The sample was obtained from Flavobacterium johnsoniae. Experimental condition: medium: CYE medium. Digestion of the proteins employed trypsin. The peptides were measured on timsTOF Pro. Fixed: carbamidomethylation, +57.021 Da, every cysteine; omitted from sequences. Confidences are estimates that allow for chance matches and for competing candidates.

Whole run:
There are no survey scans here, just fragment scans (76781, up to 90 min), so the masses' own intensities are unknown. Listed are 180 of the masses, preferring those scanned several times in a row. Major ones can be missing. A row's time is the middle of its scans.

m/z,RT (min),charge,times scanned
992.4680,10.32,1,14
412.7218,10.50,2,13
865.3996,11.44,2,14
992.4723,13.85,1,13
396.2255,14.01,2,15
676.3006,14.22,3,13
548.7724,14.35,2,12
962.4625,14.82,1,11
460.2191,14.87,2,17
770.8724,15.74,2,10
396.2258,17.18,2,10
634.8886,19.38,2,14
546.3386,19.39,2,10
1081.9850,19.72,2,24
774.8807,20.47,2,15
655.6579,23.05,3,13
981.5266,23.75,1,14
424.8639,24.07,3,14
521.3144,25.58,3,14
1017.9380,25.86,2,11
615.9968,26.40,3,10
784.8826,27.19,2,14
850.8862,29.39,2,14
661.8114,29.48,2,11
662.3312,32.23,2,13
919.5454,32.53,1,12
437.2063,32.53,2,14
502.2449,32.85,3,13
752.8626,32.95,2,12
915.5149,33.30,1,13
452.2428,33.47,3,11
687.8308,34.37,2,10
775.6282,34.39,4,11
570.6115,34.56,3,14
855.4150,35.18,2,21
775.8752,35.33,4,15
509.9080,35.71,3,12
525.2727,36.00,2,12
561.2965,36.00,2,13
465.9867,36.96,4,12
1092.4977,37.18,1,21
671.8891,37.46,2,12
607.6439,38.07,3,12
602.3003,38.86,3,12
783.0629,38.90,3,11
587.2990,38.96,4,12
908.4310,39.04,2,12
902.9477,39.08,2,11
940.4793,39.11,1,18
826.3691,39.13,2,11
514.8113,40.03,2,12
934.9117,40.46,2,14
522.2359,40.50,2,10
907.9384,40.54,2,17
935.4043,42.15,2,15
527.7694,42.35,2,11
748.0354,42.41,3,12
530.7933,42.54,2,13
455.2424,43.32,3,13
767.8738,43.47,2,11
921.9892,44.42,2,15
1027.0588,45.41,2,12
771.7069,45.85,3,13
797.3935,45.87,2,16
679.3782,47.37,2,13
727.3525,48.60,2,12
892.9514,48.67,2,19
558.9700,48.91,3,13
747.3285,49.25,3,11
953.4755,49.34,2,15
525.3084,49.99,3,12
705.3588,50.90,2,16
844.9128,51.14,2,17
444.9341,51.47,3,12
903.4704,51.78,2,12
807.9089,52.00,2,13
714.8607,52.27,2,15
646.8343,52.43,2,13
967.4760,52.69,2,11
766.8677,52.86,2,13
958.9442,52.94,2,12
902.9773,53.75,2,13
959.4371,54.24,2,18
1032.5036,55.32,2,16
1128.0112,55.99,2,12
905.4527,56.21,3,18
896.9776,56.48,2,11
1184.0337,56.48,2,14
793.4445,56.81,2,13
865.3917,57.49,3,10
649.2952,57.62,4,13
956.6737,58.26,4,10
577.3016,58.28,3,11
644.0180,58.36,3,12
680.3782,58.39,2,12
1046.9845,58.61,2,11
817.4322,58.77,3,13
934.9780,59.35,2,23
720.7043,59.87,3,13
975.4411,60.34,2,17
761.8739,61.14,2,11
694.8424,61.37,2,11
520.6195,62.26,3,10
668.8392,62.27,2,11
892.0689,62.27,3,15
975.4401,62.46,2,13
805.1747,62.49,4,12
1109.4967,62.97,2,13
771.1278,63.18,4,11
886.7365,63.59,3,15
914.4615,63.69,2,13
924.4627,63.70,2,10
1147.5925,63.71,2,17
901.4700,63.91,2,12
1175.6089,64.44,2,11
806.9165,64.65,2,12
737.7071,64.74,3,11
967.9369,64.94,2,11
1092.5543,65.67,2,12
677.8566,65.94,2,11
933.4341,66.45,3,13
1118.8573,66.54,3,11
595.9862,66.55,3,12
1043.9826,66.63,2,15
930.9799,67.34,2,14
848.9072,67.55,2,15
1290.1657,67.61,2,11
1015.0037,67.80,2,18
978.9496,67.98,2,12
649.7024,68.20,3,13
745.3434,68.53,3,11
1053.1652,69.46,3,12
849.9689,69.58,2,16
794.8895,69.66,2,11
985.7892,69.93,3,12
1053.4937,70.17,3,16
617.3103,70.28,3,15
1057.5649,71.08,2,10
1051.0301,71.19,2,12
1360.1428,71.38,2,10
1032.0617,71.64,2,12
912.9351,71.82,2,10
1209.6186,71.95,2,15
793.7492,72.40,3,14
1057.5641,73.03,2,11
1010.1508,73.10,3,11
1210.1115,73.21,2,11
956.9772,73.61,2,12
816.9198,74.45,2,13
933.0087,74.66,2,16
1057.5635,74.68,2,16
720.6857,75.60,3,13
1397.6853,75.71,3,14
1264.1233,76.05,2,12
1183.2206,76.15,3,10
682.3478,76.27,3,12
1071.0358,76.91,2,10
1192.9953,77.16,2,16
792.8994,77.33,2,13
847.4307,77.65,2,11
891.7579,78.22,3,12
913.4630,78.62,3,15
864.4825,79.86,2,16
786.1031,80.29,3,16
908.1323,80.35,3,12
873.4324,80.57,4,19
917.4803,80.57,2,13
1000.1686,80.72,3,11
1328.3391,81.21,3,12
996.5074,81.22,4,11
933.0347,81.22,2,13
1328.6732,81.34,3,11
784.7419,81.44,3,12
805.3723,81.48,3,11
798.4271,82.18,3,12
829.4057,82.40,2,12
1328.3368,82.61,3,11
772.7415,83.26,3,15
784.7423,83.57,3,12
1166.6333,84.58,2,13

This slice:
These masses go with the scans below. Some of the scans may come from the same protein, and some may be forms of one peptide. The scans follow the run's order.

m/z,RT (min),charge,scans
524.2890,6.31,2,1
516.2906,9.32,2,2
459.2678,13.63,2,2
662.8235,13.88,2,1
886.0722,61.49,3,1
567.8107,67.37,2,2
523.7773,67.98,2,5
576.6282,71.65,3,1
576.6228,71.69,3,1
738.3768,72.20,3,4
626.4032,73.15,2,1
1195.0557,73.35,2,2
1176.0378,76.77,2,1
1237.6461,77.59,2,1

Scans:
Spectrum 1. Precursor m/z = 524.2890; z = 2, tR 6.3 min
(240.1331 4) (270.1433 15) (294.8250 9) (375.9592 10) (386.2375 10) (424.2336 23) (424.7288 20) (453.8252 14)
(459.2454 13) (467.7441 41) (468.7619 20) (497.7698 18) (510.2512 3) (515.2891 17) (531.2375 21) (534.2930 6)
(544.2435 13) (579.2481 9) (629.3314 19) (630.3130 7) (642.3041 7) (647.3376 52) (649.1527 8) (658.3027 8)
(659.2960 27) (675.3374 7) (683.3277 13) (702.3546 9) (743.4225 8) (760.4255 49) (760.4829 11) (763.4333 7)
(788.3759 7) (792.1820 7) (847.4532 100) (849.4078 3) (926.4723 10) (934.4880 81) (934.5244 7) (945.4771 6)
Suggested sequence: ISSLNEKEK
Estimated confidence: 95%
From: L-threonine dehydratase (ilvA, A5FIN1)
Matched peaks:
mz,ion
847.4532,y7
934.4880,y8
647.3376,y5
760.4255,y6
467.7441,y8^2+
424.2336,y7^2+
629.3314,y5-18
515.2891,b5
270.1433,b3-18
386.2375,y3-18
630.3130,y5-17

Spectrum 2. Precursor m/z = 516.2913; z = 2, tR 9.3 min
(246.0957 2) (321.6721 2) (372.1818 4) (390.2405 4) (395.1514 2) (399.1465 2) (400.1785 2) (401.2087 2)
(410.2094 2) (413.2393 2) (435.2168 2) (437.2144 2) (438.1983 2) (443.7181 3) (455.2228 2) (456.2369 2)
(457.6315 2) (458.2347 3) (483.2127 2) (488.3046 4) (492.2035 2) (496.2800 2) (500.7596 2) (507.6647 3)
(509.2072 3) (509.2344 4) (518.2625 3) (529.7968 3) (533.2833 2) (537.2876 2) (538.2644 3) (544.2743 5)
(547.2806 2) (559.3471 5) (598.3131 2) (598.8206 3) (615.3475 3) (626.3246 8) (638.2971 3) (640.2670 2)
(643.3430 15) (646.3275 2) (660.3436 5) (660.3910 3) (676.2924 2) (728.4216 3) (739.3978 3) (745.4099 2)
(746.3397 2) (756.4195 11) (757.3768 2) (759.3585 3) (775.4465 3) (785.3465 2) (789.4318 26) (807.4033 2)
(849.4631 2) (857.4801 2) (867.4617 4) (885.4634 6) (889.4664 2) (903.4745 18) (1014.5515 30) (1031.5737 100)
Suggested sequence: KNETAVIEK
Estimated confidence: 99%
From: Candidate beta-glycosidase Glycoside hydrolase family 5 (Fjoh_2022, A5FIB3)
Matched peaks:
mz,ion
1031.5737,parent
789.4318,y7
903.4745,y8
643.3430,b6
756.4195,b7
885.4634,b8
544.2743,b5
559.3471,y5
488.3046,y4
372.1818,b3
867.4617,b8-18
739.3978,b7-17
615.3475,a6
660.3910,y6
413.2393,int AVIE
455.2228,b4-18

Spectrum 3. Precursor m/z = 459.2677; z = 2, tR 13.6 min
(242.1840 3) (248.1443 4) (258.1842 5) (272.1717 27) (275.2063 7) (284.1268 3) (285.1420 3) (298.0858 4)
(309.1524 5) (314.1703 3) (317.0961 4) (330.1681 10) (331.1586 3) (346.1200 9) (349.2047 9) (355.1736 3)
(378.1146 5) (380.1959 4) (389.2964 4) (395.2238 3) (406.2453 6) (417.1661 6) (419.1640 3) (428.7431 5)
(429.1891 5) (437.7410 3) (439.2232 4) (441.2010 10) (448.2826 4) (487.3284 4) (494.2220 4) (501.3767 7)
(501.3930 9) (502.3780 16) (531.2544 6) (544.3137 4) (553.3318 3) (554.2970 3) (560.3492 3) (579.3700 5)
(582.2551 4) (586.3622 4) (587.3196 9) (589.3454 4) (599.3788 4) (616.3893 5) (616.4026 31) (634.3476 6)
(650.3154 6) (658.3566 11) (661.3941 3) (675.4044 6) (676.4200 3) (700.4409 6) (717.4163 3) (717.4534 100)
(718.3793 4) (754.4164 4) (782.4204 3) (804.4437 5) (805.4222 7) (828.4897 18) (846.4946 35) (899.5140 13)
Suggested sequence: AETDLIKK
Estimated confidence: 99%
From: Candidate beta-glycosidase Glycoside hydrolase family 5 (Fjoh_2022, A5FIB3)
Matched peaks:
mz,ion
717.4534,y6
846.4946,y7
616.4026,y5
828.4897,y7-18
330.1681,int TDL
275.2063,y2
501.3767,y4
417.1661,b4
258.1842,y2-17
599.3788,y5-17
284.1268,b3-18

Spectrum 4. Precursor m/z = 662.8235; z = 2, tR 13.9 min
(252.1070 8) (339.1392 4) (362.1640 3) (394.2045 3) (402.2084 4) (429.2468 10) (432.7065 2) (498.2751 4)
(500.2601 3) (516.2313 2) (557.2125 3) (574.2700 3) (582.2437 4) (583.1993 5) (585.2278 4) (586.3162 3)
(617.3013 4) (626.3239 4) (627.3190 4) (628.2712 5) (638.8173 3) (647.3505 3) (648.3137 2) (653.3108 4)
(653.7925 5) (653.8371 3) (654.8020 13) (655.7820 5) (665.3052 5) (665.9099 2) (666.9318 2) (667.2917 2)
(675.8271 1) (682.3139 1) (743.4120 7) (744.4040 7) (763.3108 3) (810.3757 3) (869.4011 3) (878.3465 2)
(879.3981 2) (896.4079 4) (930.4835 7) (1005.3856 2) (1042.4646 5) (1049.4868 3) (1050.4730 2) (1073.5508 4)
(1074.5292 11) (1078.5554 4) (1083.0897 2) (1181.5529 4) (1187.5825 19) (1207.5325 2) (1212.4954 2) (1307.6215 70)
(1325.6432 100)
Suggested sequence: HNSGWVQSPGQK
Estimated confidence: 99%
From: Candidate beta-glycosidase Glycoside hydrolase family 5 (Fjoh_2022, A5FIB3)
Matched peaks:
mz,ion
1187.5825,y11
429.2468,y4
252.1070,b2
743.4120,y7
896.4079,b8
339.1392,b3
627.3190,y6-17
582.2437,b5
626.3239,y6-18
498.2751,y5-18
1073.5508,y10
1050.4730,b10

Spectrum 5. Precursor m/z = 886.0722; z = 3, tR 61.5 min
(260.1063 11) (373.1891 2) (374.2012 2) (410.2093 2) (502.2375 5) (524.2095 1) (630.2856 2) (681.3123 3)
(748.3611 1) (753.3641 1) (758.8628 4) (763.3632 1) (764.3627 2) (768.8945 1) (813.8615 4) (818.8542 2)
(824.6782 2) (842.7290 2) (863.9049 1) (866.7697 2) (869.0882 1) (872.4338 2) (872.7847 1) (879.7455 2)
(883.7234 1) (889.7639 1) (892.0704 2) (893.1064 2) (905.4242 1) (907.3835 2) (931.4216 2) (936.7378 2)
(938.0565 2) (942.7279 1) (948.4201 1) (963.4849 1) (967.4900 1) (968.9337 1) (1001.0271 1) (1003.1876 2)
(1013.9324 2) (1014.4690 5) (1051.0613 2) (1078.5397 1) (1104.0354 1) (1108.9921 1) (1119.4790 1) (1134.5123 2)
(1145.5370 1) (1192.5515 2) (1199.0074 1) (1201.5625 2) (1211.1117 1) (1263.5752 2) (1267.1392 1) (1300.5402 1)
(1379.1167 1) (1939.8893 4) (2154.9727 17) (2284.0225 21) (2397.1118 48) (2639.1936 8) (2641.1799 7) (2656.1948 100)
Suggested sequence: MQIEQSDVVSFHNYNTPQDFEK
Estimated confidence: 90%
From: Candidate beta-glycosidase Glycoside hydrolase family 5 (Fjoh_2022, A5FIB3)
Matched peaks:
mz,ion
2656.1948,parent
2397.1118,y20
2284.0225,y19
2154.9727,y18
260.1063,b2
502.2375,b4
1939.8893,y16
813.8615,y13^2+
373.1891,b3
931.4216,b8
630.2856,b5
1108.9921,b19-17^2+
763.3632,y6

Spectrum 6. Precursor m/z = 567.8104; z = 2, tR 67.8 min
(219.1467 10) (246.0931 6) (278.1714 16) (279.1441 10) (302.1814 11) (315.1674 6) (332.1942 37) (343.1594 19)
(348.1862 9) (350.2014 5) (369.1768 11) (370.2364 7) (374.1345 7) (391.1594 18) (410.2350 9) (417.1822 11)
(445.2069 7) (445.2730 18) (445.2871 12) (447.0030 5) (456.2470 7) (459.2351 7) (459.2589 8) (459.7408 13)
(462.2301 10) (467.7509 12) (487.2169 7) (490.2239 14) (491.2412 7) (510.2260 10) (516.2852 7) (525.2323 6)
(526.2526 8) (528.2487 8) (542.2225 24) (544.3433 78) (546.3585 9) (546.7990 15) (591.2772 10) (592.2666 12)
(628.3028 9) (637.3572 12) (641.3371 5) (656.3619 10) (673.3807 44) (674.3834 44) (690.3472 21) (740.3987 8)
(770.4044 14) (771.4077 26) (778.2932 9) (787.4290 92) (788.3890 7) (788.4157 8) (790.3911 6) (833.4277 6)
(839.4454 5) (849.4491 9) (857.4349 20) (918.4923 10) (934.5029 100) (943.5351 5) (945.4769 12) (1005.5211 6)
Suggested sequence: SLFNEVLNAK
Estimated confidence: 99%
From: L-threonine dehydratase (ilvA, A5FIN1)
Matched peaks:
mz,ion
934.5029,y8
787.4290,y7
544.3433,y5
673.3807,y6
332.1942,y3
690.3472,b6
343.1594,int NEV
391.1594,int FNE
445.2730,y4
770.4044,y7-17
490.2239,int FNEV
467.7509,y8^2+
591.2772,b5
462.2301,b4
656.3619,y6-17
348.1862,b3
445.2069,b4-17
459.2351,y8-17^2+
456.2470,int NEVL
315.1674,y3-17

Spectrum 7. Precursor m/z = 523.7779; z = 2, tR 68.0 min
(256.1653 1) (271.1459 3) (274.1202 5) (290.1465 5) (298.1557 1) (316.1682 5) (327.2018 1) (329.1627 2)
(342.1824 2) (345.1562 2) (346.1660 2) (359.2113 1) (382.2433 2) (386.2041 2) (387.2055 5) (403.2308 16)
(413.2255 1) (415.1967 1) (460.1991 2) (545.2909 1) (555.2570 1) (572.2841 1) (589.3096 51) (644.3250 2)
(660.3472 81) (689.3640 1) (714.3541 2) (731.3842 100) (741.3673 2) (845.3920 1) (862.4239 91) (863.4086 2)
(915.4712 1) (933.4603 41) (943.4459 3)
Suggested sequence: not identified

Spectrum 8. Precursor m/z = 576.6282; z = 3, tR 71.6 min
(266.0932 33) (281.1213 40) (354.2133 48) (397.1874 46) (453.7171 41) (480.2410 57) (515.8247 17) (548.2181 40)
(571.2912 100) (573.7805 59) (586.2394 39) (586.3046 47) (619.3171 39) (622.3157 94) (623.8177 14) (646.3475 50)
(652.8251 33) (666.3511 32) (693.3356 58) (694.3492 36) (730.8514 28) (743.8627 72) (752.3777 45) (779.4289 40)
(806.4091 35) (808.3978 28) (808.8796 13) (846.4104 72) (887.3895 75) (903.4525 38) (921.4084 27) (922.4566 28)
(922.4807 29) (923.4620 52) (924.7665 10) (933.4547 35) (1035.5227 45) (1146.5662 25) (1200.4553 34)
Suggested sequence: KYNVGMINWGFVDGK
Estimated confidence: 90%
From: Candidate beta-glycosidase Glycoside hydrolase family 5 (Fjoh_2022, A5FIB3)
Matched peaks:
mz,ion
622.3157,y6
573.7805,b10-17^2+
693.3356,b6
1035.5227,y9
806.4091,b7
652.8251,y12-18^2+
808.3978,y7

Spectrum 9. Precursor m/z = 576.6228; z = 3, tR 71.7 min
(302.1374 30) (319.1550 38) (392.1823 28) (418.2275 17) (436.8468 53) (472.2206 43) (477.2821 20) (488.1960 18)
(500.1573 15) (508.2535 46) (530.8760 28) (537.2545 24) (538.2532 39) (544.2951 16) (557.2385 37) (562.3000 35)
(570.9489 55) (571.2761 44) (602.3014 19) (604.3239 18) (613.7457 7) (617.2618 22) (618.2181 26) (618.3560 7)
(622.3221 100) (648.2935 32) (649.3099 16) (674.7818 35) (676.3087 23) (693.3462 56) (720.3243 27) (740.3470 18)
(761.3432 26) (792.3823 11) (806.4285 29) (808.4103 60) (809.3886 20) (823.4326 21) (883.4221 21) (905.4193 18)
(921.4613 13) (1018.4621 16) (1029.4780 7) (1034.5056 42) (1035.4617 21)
The same precursor as scan 8 and at about the same time. The peaks in common include that scan's b6, y6 and y7.
Suggested sequence: KYNVGMINWGFVDGK
Estimated confidence: 99%
From: Candidate beta-glycosidase Glycoside hydrolase family 5 (Fjoh_2022, A5FIB3)
Matched peaks:
mz,ion
622.3221,y6
808.4103,y7
693.3462,b6
570.9489,parent-17^3+
319.1550,y3
562.3000,b5
302.1374,y3-17
806.4285,b7
676.3087,b6-17
905.4193,y8-17
418.2275,y4
544.2951,b5-18

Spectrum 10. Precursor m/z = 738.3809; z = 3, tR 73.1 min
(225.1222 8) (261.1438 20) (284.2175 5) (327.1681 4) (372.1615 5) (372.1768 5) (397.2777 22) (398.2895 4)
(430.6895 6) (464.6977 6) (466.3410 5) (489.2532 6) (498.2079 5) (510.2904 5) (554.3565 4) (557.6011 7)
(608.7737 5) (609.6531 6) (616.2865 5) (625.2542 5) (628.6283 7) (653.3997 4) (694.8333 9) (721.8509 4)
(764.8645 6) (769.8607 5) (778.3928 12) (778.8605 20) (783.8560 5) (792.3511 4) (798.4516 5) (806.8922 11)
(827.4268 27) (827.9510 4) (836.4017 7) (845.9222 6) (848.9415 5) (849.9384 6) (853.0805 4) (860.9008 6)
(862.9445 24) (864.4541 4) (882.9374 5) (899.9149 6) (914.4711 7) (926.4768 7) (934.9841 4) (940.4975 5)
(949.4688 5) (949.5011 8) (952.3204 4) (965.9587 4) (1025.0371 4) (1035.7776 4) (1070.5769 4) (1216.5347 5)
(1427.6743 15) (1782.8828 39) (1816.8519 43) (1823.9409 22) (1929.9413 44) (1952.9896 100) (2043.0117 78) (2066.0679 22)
Suggested sequence: AVILPDAVHSDHCPVLVEIE
Estimated confidence: 90%
From: Exodeoxyribonuclease III Xth (Fjoh_0832, A5FLQ0)
Matched peaks:
mz,ion
1952.9896,b18
2043.0117,y18
1929.9413,y17
1816.8519,y16
862.9445,b16^2+
1823.9409,b17
397.2777,b4
2066.0679,b19
261.1438,y2
489.2532,y4
899.9149,y16-18^2+
798.4516,y7
372.1768,y3-18

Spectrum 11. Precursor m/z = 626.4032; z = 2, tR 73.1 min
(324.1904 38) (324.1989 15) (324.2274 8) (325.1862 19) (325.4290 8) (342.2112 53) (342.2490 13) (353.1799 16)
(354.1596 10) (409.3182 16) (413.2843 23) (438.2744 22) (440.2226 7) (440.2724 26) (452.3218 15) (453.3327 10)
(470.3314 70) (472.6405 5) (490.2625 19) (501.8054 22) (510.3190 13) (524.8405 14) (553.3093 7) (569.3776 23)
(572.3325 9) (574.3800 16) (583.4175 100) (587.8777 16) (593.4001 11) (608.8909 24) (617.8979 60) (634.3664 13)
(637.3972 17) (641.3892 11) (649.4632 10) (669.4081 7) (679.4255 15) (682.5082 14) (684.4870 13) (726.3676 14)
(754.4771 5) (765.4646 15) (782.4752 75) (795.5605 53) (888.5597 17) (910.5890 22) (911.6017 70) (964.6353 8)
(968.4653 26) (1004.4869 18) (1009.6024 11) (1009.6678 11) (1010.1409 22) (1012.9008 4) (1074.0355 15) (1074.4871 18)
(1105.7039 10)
Suggested sequence: NKVDLVLPLLK
Estimated confidence: 99%
From: Candidate beta-glycosidase Glycoside hydrolase family 5 (Fjoh_2022, A5FIB3)
Matched peaks:
mz,ion
583.4175,y5
782.4752,b7
470.3314,y4
617.8979,parent-17^2+
342.2112,b3
795.5605,y7
440.2724,b8^2+
569.3776,y10^2+
910.5890,y8
325.1862,b3-17
324.1989,b3-18
452.3218,y4-18
765.4646,b7-17
1009.6678,y9
1105.7039,b10
324.2274,int LPL
440.2226,b4-17
754.4771,a7

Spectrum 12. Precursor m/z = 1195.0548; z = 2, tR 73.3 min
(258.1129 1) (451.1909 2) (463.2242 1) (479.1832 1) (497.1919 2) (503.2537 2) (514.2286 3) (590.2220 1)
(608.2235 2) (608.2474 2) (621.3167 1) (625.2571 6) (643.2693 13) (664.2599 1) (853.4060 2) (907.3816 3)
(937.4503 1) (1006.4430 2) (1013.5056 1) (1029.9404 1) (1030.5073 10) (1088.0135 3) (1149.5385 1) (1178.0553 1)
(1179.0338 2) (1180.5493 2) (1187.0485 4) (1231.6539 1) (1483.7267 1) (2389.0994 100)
Suggested sequence: ESNPSQPLTSGVWVGDWSDEAK
Estimated confidence: 60%
From: Candidate beta-glycosidase Glycoside hydrolase family 5 (Fjoh_2022, A5FIB3), if the peptide is right
Matched peaks:
mz,ion
2389.0994,parent
643.2693,b6
625.2571,b6-18
907.3816,y8
497.1919,b5-18
1006.4430,y9
1180.5493,b12-17
853.4060,b8

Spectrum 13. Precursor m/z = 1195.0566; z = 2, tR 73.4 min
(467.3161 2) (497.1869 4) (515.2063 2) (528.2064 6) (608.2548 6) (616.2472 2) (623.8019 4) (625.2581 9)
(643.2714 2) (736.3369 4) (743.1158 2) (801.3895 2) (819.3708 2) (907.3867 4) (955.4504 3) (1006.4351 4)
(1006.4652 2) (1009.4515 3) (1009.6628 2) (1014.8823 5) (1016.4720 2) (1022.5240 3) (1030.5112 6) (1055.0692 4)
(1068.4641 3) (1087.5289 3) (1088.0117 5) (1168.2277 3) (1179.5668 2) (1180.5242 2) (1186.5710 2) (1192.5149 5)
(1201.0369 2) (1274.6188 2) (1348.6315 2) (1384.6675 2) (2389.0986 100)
Suggested sequence: ESNPSQPLTSGVWVGDWSDEAK
Estimated confidence: 90%
From: Candidate beta-glycosidase Glycoside hydrolase family 5 (Fjoh_2022, A5FIB3)
Matched peaks:
mz,ion
2389.0986,parent
625.2581,b6-18
1192.5149,y10
1006.4351,y9
907.3867,y8
515.2063,b5
1348.6315,y12
643.2714,b6
1179.5668,b12-18

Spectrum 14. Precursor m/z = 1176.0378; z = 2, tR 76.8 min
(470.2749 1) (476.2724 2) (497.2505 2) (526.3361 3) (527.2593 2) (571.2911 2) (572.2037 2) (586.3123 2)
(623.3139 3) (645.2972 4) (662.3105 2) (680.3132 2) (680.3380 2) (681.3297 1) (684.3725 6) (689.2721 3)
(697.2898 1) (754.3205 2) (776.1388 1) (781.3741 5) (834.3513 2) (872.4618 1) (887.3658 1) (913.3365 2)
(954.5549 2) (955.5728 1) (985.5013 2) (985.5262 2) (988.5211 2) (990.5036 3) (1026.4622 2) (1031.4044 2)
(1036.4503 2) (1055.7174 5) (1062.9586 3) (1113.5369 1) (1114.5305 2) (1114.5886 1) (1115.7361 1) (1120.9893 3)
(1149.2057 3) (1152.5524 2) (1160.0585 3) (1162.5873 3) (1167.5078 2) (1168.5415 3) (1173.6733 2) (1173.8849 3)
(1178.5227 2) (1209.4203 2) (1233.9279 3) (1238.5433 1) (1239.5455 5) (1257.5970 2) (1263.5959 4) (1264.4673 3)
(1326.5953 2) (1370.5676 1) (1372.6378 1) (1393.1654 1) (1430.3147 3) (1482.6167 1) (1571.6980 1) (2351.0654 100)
Suggested sequence: ILGWDVWNEPDNMTGPSYEK
Estimated confidence: 90%
From: Candidate beta-glycosidase Glycoside hydrolase family 5 (Fjoh_2022, A5FIB3)
Matched peaks:
mz,ion
2351.0654,parent
684.3725,b6
781.3741,y7
623.3139,y5
1062.9586,y18^2+
1167.5078,parent-17^2+
834.3513,y14^2+
1026.4622,y9
680.3132,y6
1114.5305,b9 M+1
662.3105,y6-18
470.2749,b4
1113.5369,b9
1238.5433,y11

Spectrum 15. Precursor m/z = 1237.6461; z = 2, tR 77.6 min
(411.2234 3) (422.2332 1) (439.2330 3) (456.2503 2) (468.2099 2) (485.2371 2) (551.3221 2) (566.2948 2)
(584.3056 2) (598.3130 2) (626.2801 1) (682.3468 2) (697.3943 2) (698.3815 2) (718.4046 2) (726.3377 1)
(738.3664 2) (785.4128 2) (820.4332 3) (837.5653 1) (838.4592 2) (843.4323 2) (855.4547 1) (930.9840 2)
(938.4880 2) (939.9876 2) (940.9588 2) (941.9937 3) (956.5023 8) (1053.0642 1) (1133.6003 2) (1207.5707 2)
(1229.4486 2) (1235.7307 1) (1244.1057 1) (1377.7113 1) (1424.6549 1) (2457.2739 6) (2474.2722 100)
Suggested sequence: QLENVISATPLTQNLNLSDEFK
Estimated confidence: 90%
From: L-threonine dehydratase (ilvA, A5FIN1)
Matched peaks:
mz,ion
2474.2722,parent
956.5023,b9
584.3056,b5
697.3943,b6
485.2371,b4
468.2099,b4-17
738.3664,y6
566.2948,b5-18
938.4880,b9-18
855.4547,b8

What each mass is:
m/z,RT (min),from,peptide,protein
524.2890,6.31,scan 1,ISSLNEKEK,ilvA
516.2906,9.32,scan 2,KNETAVIEK,Candidate beta-glycosidase Glycoside hydrolase family 5 (A5FIB3)
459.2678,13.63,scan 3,AETDLIKK,Candidate beta-glycosidase Glycoside hydrolase family 5 (A5FIB3)
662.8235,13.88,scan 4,HNSGWVQSPGQK,Candidate beta-glycosidase Glycoside hydrolase family 5 (A5FIB3)
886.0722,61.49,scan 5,MQIEQSDVVSFHNYNTPQDFEK,Candidate beta-glycosidase Glycoside hydrolase family 5 (A5FIB3)
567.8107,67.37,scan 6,SLFNEVLNAK,ilvA
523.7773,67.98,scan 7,not assigned,-
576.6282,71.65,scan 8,KYNVGMINWGFVDGK,Candidate beta-glycosidase Glycoside hydrolase family 5 (A5FIB3)
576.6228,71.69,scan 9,KYNVGMINWGFVDGK,Candidate beta-glycosidase Glycoside hydrolase family 5 (A5FIB3)
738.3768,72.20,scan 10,AVILPDAVHSDHCPVLVEIE,Exodeoxyribonuclease III Xth (A5FLQ0)
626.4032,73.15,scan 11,NKVDLVLPLLK,Candidate beta-glycosidase Glycoside hydrolase family 5 (A5FIB3)
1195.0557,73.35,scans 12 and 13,ESNPSQPLTSGVWVGDWSDEAK,Candidate beta-glycosidase Glycoside hydrolase family 5 (A5FIB3)
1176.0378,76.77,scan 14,ILGWDVWNEPDNMTGPSYEK,Candidate beta-glycosidase Glycoside hydrolase family 5 (A5FIB3)
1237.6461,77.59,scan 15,QLENVISATPLTQNLNLSDEFK,ilvA

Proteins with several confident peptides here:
- Scans 1, 6 and 15: 3 peptides of L-threonine dehydratase (ilvA, A5FIN1). These scans cover residues 2-11, 13-34 and 59-67 of its 414 residues.
- Scans 2, 3, 4, 5, 8, 9, 11, 13 and 14: 8 peptides of Candidate beta-glycosidase Glycoside hydrolase family 5 (Fjoh_2022, A5FIB3). These scans cover residues 31-39, 160-171, 199-218, 223-233, 241-262, 269-290, 325-339 and 375-382 of its 390 residues. Scan 12 may belong here too.